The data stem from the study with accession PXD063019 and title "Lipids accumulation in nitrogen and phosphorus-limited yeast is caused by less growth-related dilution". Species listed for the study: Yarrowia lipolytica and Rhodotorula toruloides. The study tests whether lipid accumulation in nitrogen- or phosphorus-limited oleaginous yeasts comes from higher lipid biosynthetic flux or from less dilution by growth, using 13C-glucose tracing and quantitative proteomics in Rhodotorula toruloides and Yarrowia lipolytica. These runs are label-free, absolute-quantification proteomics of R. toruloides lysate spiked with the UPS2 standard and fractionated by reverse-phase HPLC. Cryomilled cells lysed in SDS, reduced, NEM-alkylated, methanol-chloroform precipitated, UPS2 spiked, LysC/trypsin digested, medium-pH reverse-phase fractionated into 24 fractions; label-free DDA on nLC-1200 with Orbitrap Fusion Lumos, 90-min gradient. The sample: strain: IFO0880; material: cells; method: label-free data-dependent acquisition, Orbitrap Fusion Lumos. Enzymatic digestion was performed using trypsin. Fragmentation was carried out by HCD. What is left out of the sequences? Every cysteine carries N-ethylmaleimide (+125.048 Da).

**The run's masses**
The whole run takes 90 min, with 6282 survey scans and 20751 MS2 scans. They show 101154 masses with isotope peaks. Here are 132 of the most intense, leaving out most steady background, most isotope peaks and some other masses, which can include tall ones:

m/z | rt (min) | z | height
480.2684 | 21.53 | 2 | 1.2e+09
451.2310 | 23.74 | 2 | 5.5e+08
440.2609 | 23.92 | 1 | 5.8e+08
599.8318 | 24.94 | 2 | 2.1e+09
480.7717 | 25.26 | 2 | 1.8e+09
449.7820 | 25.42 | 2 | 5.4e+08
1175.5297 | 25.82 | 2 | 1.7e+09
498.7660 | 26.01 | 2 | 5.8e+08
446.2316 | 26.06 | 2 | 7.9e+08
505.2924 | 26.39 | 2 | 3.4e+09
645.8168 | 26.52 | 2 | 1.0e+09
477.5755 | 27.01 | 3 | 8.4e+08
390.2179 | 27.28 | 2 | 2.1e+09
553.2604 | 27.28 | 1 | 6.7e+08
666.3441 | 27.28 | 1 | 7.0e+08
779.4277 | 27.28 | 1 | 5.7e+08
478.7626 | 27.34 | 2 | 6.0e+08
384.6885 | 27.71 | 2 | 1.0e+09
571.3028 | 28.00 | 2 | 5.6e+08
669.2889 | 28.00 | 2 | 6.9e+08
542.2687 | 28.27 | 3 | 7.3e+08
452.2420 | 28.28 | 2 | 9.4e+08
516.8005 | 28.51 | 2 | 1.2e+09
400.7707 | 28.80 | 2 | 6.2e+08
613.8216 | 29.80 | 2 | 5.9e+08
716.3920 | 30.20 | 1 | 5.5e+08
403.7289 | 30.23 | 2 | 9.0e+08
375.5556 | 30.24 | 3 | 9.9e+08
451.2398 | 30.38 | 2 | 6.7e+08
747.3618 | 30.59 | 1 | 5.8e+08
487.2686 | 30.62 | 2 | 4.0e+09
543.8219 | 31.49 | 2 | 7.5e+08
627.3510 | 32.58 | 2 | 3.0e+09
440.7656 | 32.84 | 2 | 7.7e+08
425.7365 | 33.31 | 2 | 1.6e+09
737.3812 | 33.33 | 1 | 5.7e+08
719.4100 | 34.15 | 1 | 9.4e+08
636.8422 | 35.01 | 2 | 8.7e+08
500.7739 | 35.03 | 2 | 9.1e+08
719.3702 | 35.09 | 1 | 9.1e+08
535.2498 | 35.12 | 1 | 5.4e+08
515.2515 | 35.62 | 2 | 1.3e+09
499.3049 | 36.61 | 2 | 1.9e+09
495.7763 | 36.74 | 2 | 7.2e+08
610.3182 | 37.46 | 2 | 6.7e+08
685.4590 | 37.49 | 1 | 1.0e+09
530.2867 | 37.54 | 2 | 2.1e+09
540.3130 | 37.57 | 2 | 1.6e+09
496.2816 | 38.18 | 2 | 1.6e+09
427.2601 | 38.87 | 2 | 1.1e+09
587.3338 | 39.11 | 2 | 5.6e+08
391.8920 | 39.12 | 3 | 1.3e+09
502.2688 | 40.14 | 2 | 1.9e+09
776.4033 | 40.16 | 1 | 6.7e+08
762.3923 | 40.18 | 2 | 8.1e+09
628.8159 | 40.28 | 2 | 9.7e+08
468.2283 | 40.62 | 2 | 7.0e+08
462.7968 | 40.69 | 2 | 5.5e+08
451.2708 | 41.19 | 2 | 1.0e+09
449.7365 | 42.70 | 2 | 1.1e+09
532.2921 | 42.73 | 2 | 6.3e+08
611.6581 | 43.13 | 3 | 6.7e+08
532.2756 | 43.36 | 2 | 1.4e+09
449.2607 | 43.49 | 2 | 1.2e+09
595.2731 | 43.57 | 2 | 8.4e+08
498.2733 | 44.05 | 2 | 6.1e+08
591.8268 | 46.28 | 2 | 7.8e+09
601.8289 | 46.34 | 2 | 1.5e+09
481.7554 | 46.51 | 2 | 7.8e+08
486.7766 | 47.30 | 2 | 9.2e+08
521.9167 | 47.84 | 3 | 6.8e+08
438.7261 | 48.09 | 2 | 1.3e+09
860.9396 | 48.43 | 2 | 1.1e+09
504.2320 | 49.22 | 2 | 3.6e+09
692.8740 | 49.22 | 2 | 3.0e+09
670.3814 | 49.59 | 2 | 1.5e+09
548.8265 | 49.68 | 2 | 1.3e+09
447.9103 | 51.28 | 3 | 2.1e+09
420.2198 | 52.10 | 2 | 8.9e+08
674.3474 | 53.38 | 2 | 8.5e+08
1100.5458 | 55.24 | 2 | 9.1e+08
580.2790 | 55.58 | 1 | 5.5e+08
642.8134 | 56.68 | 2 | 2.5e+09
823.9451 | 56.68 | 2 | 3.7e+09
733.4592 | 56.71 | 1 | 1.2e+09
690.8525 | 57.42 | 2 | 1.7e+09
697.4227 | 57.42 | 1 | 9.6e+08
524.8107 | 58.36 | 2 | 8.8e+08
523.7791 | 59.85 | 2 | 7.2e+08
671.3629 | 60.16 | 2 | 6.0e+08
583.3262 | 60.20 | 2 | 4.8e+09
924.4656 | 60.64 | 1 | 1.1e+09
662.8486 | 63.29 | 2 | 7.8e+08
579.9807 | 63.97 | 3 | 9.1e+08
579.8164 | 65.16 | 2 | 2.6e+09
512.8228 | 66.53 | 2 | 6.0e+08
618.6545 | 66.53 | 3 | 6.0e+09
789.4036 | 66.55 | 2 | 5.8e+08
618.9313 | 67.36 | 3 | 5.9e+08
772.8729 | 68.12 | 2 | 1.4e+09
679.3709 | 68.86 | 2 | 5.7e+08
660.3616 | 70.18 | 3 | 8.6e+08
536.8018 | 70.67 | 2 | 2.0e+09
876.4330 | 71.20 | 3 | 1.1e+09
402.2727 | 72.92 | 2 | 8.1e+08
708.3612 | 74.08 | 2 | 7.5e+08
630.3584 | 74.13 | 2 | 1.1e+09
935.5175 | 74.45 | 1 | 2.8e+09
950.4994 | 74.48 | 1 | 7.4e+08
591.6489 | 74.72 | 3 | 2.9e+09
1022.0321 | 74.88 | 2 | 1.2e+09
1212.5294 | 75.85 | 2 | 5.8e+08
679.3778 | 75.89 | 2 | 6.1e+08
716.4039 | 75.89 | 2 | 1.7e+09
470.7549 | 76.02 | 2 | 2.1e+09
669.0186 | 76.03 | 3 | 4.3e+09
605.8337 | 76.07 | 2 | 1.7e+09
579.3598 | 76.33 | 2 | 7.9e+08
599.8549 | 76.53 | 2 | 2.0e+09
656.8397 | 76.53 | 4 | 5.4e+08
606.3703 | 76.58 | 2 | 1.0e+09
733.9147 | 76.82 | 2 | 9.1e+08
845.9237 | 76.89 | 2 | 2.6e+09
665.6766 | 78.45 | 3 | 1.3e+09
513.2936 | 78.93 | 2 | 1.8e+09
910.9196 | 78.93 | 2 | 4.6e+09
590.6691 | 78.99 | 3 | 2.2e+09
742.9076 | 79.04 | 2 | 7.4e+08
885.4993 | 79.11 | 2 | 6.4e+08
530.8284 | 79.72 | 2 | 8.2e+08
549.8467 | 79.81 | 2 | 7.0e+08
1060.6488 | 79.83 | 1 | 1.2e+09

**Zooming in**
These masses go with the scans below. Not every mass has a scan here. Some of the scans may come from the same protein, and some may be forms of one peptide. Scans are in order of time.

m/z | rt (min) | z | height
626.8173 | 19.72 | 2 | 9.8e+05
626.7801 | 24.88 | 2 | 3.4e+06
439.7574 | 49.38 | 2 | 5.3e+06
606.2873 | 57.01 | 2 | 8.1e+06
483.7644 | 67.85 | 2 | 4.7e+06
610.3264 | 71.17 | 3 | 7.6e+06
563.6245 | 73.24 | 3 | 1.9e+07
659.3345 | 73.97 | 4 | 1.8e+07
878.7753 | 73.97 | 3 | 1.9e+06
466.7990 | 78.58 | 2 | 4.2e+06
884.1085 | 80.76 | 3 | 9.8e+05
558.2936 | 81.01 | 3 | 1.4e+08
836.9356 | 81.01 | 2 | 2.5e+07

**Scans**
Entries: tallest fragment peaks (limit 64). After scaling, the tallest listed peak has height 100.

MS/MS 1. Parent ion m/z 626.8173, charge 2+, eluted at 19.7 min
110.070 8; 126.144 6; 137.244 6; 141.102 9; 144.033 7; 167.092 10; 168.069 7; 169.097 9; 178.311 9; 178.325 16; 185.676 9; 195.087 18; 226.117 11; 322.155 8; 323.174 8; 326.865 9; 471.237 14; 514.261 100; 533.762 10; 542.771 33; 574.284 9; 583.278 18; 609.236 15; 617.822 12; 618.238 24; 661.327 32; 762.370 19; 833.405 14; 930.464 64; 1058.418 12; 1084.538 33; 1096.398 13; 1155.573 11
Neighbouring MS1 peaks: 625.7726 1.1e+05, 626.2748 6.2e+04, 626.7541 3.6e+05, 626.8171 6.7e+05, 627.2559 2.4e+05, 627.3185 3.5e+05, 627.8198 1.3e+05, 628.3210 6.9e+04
Labelled peaks:
a2	141.10
b2	169.10
b3	226.12
b4	323.17
y10(2+)	514.26
y11-H2O(2+)	533.76
y11(2+)	542.77
y6	661.33
y7	762.37
y8	833.41
y9	930.46
y11	1084.54
y12	1155.57
Peptide: PAGPPATPTNSSR
Confidence in the match: confident
Other contenders: none found
From: Myosin-binding domain-containing protein (FGENESH: predicted gene_2.281, A0A0K3CDJ2)

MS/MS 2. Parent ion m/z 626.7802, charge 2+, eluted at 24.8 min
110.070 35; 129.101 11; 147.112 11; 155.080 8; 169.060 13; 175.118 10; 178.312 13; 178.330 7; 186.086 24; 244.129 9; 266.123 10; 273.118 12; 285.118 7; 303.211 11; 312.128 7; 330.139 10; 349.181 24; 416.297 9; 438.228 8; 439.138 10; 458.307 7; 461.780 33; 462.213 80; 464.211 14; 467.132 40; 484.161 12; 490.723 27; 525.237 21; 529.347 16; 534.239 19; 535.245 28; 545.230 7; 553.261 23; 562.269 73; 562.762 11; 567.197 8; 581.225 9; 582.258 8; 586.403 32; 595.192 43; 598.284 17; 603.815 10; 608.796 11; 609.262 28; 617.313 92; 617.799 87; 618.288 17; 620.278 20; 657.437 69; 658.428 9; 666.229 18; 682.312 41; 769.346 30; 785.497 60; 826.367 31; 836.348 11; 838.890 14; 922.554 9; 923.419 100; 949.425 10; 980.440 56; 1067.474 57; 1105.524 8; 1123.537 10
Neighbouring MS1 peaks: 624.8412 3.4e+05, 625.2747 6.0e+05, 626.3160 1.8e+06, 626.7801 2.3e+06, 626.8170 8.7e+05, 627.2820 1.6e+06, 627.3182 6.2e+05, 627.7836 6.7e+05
Labelled peaks:
b2-NH3	169.06
y1	175.12
b2	186.09
b3	273.12
b4-H2O	312.13
b4	330.14
y3	349.18
y9(2+)	462.21
y4	464.21
y10(2+)	490.72
y11-H2O(2+)	525.24
y11(2+)	534.24
y5	535.25
y12-H2O(2+)	582.26
y6	682.31
y7	769.35
y8	826.37
y9	923.42
y10	980.44
y11	1067.47
Peptide: ANSGPGSFADSSR
Confidence in the match: confident
Other contenders: none found
From: Uncharacterized protein (FGENESH: predicted gene_1.168, A0A0K3C6P3)

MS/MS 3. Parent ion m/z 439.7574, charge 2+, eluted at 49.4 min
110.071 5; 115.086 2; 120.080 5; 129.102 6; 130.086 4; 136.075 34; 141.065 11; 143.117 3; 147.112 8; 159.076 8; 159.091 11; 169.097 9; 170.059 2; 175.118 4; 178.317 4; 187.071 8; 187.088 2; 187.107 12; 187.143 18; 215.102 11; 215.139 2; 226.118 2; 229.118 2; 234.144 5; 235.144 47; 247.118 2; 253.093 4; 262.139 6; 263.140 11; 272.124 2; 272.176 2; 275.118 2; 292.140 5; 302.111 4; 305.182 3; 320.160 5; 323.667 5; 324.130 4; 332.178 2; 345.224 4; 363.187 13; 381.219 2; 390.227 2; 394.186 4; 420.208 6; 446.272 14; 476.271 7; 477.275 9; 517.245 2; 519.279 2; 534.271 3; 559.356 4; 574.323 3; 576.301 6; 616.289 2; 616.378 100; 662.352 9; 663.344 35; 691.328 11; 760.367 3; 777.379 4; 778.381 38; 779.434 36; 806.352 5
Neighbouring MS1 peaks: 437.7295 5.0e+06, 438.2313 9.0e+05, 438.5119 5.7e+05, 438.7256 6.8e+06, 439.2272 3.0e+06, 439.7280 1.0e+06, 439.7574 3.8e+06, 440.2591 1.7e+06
Labelled peaks:
imm Y	136.08
internal TG-H2O	141.07
internal TG	159.08
y1	175.12
internal LT-CO	187.14
internal LT	215.14
a2	235.14
b2	263.14
b3	320.16
y3	345.22
y7-H2O(2+)	381.22
y7(2+)	390.23
y4	446.27
y5	559.36
y6	616.38
y7	779.43
Peptide: VYGLTGLR
Confidence in the match: confident
Other contenders: none found
From: GMC oxidoreductase (FGENESH: predicted gene_17.90, A0A0K3CVN5)
Probable second peptide in the scan: VDWLTDK/2 at m/z 438.73, with y1 147.11, b2 215.10, y2 262.14, y3 363.19, y4 476.27, y5 662.35, y6 777.38

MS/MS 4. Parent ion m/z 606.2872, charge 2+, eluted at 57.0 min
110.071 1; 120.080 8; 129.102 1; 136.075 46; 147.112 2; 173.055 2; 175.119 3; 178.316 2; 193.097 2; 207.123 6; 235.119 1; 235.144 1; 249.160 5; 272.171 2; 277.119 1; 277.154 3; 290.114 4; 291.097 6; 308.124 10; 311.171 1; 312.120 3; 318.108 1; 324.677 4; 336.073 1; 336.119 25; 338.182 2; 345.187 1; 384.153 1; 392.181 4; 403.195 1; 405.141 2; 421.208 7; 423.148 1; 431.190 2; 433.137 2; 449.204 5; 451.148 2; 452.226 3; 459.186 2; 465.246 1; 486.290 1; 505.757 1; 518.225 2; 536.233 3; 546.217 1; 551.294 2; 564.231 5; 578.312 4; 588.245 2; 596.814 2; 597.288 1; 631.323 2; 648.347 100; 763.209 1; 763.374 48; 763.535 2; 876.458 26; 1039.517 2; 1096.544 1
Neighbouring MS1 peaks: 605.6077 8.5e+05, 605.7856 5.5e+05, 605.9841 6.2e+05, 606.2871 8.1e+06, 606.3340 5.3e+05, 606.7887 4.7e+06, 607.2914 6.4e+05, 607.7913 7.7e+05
Labelled peaks:
imm Y	136.08
b2	173.06
y1	175.12
internal YL-CO	249.16
internal YL	277.15
a3	308.12
internal PVN	311.17
b3-H2O	318.11
y5(2+)	324.68
b3	336.12
y2	338.18
internal YLD	392.18
a4	421.21
b4-H2O	431.19
b4	449.20
y3	452.23
a5	536.23
b5-H2O	546.22
y4	551.29
b5	564.23
precursor-H2O(2+)	597.29
y5-NH3	631.32
y5	648.35
y6	763.37
y7	876.46
y8	1039.52
y9	1096.54
Peptide: N[+0.9840]GYLDPVNYR
Confidence in the match: confident
Other contenders: none found
From: GMC oxidoreductase (FGENESH: predicted gene_17.90, A0A0K3CVN5)

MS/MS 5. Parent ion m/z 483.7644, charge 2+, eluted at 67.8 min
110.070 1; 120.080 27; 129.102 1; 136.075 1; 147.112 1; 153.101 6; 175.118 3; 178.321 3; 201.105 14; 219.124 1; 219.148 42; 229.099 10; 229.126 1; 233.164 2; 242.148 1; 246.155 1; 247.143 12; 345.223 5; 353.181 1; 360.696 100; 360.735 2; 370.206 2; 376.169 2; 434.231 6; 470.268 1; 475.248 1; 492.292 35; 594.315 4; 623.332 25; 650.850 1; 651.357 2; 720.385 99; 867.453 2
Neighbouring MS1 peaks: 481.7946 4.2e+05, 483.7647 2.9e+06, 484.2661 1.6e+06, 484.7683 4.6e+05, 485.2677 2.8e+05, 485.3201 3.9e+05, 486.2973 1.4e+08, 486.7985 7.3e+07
Labelled peaks:
imm F	120.08
y1	175.12
internal PM-CO	201.11
a2	219.15
internal PM	229.10
y2-NH3	229.13
y2	246.16
b2	247.14
y3	345.22
y6(2+)	360.70
internal FPM	376.17
y7(2+)	434.23
precursor-NH3(2+)	475.25
y4	492.29
y5	623.33
y6	720.39
y7	867.45
Peptide: VFPMFVAR
Confidence in the match: confident
Other contenders: none found
From: BY PROTMAP: gi|472587984|gb|EMS25480.1| Exocyst complex, component Exoc1 [Rhodosporidium toruloides NP11] gi|647401513|emb|CDR47803.1| RHTO0S15e02168g1_1 [Rhodosporidium toruloides] (FGENESH: predicted gene_7.444, A0A0K3CGY4)

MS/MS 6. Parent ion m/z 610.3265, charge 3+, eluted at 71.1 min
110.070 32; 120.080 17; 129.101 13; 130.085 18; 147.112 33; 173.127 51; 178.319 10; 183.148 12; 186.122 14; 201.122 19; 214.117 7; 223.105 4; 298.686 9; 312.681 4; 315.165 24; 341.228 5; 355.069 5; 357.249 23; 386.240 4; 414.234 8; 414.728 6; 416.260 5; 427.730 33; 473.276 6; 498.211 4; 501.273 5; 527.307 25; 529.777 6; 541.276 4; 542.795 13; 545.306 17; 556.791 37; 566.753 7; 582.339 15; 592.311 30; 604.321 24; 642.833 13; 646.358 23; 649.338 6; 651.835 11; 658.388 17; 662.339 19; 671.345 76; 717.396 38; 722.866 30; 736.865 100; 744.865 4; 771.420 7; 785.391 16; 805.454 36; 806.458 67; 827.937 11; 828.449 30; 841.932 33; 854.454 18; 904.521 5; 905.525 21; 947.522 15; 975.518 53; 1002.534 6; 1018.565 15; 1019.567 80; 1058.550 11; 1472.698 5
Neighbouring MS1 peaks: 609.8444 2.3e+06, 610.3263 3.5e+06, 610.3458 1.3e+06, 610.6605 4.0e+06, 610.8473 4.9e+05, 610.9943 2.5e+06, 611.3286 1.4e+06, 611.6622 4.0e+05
Labelled peaks:
imm H	110.07
imm F	120.08
y1-H2O	129.10
y1-NH3	130.09
y1	147.11
b5(2+)	312.68
y6-NH3(2+)	315.17
b3	341.23
y3	357.25
b7(2+)	414.73
y8(2+)	427.73
b4	527.31
y10(2+)	529.78
y5	545.31
b9(2+)	556.79
b10(2+)	592.31
precursor-H2O(3+)	604.32
b11(2+)	642.83
y6	646.36
y12(2+)	651.84
b12-H2O(2+)	662.34
b12(2+)	671.35
y7	717.40
b13(2+)	736.87
b14(2+)	785.39
y15-H2O(2+)	827.94
b7	828.45
b15(2+)	841.93
y8	854.45
a8	947.52
b8	975.52
y10	1058.55
Peptide: RALWPFGFHATGMPIK
Confidence in the match: confident
Other contenders: none found
From: leucine--tRNA ligase (FGENESH: predicted gene_12.68, A0A0K3CMW6)
Probable second peptide in the scan: TVNVFLELQR/2 at m/z 609.84, with b2 201.12, b4 414.23, y3 416.26, y5 658.39, y6 805.45, y7 904.52, y8 1018.57

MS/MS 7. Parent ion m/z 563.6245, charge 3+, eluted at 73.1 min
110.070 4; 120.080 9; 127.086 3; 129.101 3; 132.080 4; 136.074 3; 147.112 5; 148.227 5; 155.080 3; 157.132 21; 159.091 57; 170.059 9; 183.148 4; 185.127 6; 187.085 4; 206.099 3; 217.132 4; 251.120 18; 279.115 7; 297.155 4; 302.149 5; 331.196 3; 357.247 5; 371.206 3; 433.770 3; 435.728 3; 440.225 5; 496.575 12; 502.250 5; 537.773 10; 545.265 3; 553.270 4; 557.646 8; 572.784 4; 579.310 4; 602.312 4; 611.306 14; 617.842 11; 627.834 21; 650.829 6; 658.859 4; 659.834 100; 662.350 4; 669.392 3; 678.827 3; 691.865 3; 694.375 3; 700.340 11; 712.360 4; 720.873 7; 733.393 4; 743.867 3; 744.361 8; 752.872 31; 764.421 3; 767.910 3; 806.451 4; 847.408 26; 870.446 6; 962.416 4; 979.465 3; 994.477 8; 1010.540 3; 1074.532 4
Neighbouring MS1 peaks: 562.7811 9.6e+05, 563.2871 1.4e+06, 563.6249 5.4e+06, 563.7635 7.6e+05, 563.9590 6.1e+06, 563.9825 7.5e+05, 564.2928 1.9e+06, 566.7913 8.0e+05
Labelled peaks:
imm H	110.07
imm F	120.08
y1-H2O	129.10
y1	147.11
a2	157.13
imm W	159.09
b2	185.13
internal PFG	302.15
y3	357.25
b3	371.21
y8(2+)	435.73
y12(3+)	440.23
y13(3+)	502.25
y10(2+)	537.77
y11-CH4SO(2+)	579.31
y11(2+)	611.31
y12-CH4SO(2+)	627.83
y12-H2O(2+)	650.83
y12(2+)	659.83
y6	662.35
y7-CH4SO	669.39
y13-CH4SO(2+)	720.87
y7	733.39
y13-H2O(2+)	743.87
y13-NH3(2+)	744.36
y13(2+)	752.87
y8-CH4SO	806.45
y8	870.45
y10-CH4SO	1010.54
y10	1074.53
Peptide: ALWPFGFHATGM[+15.9949]PIK
Confidence in the match: confident
Other contenders: none found
From: leucine--tRNA ligase (FGENESH: predicted gene_12.68, A0A0K3CMW6)

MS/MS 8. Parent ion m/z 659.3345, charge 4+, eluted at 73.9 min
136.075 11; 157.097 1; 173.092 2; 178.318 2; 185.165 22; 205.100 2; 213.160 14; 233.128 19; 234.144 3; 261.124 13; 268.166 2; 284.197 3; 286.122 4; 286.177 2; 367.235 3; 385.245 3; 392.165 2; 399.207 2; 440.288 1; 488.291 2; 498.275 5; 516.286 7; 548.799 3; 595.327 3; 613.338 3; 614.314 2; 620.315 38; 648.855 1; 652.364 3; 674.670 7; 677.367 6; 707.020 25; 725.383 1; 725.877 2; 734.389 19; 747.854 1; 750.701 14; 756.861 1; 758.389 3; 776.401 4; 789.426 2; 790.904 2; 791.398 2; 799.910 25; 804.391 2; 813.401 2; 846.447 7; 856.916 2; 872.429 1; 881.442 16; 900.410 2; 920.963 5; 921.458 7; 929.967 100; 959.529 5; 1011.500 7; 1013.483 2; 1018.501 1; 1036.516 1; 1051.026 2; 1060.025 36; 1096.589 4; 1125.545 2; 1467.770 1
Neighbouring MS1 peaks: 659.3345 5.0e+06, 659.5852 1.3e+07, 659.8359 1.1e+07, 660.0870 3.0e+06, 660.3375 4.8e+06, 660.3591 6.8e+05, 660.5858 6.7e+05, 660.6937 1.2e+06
Labelled peaks:
imm Y	136.08
internal AT	173.09
a2	185.17
b2	213.16
internal PY-CO	233.13
y2	234.14
internal PY	261.12
internal LAT-H2O	268.17
b3	284.20
internal LAT	286.18
b4-H2O	367.24
b4	385.25
internal MPY	392.17
a5	488.29
b5-H2O	498.28
b5	516.29
y10(2+)	548.80
b6-H2O	595.33
b6	613.34
y17(3+)	620.32
y12(2+)	648.86
y6	652.36
y18(3+)	674.67
y13(2+)	677.37
y19(3+)	707.02
y14-H2O(2+)	725.38
y14-NH3(2+)	725.88
y14(2+)	734.39
y20(3+)	750.70
b7-H2O	758.39
b7	776.40
y7	789.43
y15-H2O(2+)	790.90
y15-NH3(2+)	791.40
y15(2+)	799.91
y8	846.45
y16-H2O(2+)	872.43
y16(2+)	881.44
y17-H2O(2+)	920.96
y17-NH3(2+)	921.46
y17(2+)	929.97
y9	959.53
y18(2+)	1011.50
b9-H2O	1018.50
b9	1036.52
y19-H2O(2+)	1051.03
y19(2+)	1060.03
y10	1096.59
y20(2+)	1125.55
y14	1467.77
Peptide: VLATMPYPYMNGSLHLGHGFTISK
Confidence in the match: confident
Other contenders: none found
From: leucine--tRNA ligase (FGENESH: predicted gene_12.68, A0A0K3CMW6)

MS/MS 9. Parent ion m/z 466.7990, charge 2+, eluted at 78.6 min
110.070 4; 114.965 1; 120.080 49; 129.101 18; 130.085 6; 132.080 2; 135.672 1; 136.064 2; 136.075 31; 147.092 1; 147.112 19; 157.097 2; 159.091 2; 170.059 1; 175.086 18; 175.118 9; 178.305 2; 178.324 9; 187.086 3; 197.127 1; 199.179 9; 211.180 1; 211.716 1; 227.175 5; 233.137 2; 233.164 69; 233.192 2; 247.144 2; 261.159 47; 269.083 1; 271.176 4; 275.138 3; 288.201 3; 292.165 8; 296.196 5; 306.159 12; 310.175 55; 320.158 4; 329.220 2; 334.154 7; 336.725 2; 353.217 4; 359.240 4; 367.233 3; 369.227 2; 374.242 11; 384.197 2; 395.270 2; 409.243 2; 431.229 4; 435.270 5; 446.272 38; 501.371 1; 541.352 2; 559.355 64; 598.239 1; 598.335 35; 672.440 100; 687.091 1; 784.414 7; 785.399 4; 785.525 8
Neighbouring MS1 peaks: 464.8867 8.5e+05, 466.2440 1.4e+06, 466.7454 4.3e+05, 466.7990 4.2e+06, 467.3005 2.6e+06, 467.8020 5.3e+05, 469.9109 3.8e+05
Labelled peaks:
imm F	120.08
y1	175.12
internal LI-CO	199.18
internal LI	227.18
a2	233.16
b2	261.16
y2-NH3	271.18
y2	288.20
y6(2+)	336.73
y3	359.24
b3	374.24
y4	446.27
y5-H2O	541.35
y5	559.36
y6	672.44
y7	785.53
Peptide: FLILSALR
Confidence in the match: confident
Other contenders: none found
From: BY PROTMAP: gi|472587984|gb|EMS25480.1| Exocyst complex, component Exoc1 [Rhodosporidium toruloides NP11] gi|647401513|emb|CDR47803.1| RHTO0S15e02168g1_1 [Rhodosporidium toruloides] (FGENESH: predicted gene_7.444, A0A0K3CGY4)

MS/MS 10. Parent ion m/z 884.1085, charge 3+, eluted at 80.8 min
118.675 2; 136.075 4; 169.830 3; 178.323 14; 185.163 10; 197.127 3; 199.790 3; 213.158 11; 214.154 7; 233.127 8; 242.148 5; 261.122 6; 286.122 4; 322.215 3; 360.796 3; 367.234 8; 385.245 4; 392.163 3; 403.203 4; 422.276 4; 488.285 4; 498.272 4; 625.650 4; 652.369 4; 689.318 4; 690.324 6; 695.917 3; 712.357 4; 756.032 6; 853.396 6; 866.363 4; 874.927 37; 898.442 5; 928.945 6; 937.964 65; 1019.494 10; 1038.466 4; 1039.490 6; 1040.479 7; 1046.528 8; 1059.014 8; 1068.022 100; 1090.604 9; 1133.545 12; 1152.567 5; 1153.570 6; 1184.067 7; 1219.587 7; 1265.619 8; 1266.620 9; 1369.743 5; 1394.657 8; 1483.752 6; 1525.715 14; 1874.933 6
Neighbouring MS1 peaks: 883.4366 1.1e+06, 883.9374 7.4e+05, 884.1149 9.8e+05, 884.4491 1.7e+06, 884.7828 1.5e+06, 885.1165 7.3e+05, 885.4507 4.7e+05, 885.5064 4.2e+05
Compared with scan 8, this peptide measures about 15.99 Da heavier. Recurring here: that scan's b2, b4 and y6. Shifted by that mass, divided by the ion's charge: scan 8's y17(2+) to 937.96, y18(2+) to 1019.49, y19(2+) to 1068.02, y20(2+) to 1133.55.
Labelled peaks:
imm Y	136.08
a2	185.16
b2	213.16
internal PY-CO	233.13
internal PY	261.12
b4-H2O	367.23
b4	385.25
internal MPY	392.16
b5-H2O	498.27
y6	652.37
y17(2+)	937.96
y18(2+)	1019.49
y19-H2O(2+)	1059.01
y19(2+)	1068.02
y20(2+)	1133.55
b21(2+)	1152.57
y21(2+)	1184.07
y22(2+)	1219.59
y17	1874.93
Peptide: VLATMPYPYM[+15.9949]NGSLHLGHGFTISK
Confidence in the match: fairly confident
Other contenders: none found
From: leucine--tRNA ligase (FGENESH: predicted gene_12.68, A0A0K3CMW6)

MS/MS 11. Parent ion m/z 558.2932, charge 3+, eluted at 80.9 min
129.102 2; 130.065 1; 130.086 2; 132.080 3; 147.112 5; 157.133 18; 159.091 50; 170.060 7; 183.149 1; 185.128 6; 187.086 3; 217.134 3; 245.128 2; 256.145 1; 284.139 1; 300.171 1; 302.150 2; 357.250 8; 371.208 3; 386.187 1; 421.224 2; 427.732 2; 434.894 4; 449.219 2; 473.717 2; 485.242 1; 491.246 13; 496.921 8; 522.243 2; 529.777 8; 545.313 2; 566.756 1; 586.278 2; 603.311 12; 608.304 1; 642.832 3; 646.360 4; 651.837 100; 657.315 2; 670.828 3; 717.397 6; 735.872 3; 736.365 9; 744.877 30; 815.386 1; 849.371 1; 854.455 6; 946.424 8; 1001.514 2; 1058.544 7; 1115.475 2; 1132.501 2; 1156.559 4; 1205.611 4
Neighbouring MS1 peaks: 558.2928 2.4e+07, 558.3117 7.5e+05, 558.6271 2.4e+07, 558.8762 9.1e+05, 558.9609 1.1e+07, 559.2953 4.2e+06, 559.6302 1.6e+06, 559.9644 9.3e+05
Against scan 7, this peptide measures about 15.99 Da lighter. Shared peaks include that scan's b2, b3, y1 and y3. Moved by the same mass, divided by the ion's charge: that scan's y6 to 646.36, y7 to 717.40, y8 to 854.46, y8(2+) to 427.73, y10 to 1058.54.
Labelled peaks:
y1-H2O	129.10
y1-NH3	130.09
y1	147.11
a2	157.13
imm W	159.09
b2	185.13
internal PF-CO	217.13
internal PF	245.13
internal WP-CO	256.15
internal WP	284.14
internal LW	300.17
internal PFG	302.15
y3	357.25
b3	371.21
y8(2+)	427.73
y12(3+)	434.89
internal PFGF	449.22
y13(3+)	496.92
y10(2+)	529.78
y5	545.31
internal PFGFH	586.28
y11(2+)	603.31
y12-H2O(2+)	642.83
y6	646.36
y12(2+)	651.84
internal PFGFHA	657.32
y7	717.40
y13-H2O(2+)	735.87
y13-NH3(2+)	736.37
y13(2+)	744.88
y8	854.46
y10	1058.54
y11	1205.61
Peptide: ALWPFGFHATGMPIK
Confidence in the match: confident
Other contenders: none found
From: leucine--tRNA ligase (FGENESH: predicted gene_12.68, A0A0K3CMW6)

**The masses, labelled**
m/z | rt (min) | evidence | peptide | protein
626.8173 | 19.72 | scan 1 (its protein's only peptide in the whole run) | PAGPPATPTNSSR | Myosin-binding domain-containing protein (A0A0K3CDJ2) (rests on one peptide)
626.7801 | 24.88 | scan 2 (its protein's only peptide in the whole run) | ANSGPGSFADSSR | Uncharacterized protein (A0A0K3C6P3) (rests on one peptide)
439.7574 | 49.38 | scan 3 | VYGLTGLR | GMC oxidoreductase (A0A0K3CVN5)
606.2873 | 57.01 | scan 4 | N[+0.9840]GYLDPVNYR | GMC oxidoreductase (A0A0K3CVN5)
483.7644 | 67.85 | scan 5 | VFPMFVAR | BY PROTMAP: gi|472587984|gb|EMS25480.1| Exocyst complex, component Exoc1 [Rhodosporidium toruloides NP11] gi|647401513|emb|CDR47803.1| RHTO0S15e02168g1_1 [Rhodosporidium toruloides] (A0A0K3CGY4)
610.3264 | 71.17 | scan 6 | RALWPFGFHATGMPIK | leucine--tRNA ligase (A0A0K3CMW6)
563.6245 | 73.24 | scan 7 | ALWPFGFHATGM[+15.9949]PIK | leucine--tRNA ligase (A0A0K3CMW6)
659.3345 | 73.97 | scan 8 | VLATMPYPYMNGSLHLGHGFTISK | leucine--tRNA ligase (A0A0K3CMW6)
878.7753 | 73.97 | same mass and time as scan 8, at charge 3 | VLATMPYPYMNGSLHLGHGFTISK | leucine--tRNA ligase (A0A0K3CMW6)
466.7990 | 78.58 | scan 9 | FLILSALR | BY PROTMAP: gi|472587984|gb|EMS25480.1| Exocyst complex, component Exoc1 [Rhodosporidium toruloides NP11] gi|647401513|emb|CDR47803.1| RHTO0S15e02168g1_1 [Rhodosporidium toruloides] (A0A0K3CGY4)
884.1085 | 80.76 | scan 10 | VLATMPYPYM[+15.9949]NGSLHLGHGFTISK | leucine--tRNA ligase (A0A0K3CMW6)
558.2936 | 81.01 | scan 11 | ALWPFGFHATGMPIK | leucine--tRNA ligase (A0A0K3CMW6)
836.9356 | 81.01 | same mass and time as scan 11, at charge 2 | ALWPFGFHATGMPIK | leucine--tRNA ligase (A0A0K3CMW6)

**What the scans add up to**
- Scans 3 and 4: 2 peptides of GMC oxidoreductase (FGENESH: predicted gene_17.90, A0A0K3CVN5). These scans cover residues 266-275 and 605-612 of its 715 residues.
- Scans 5 and 9: 2 peptides of BY PROTMAP: gi|472587984|gb|EMS25480.1| Exocyst complex, component Exoc1 [Rhodosporidium toruloides NP11] gi|647401513|emb|CDR47803.1| RHTO0S15e02168g1_1 [Rhodosporidium toruloides] (FGENESH: predicted gene_7.444, A0A0K3CGY4). These scans cover residues 48-55 and 925-932 of its 1164 residues.
- Scans 6, 7, 8, 10 and 11: 3 peptides of leucine--tRNA ligase (FGENESH: predicted gene_12.68, A0A0K3CMW6). These scans cover residues 78-101 and 115-130 of its 1120 residues.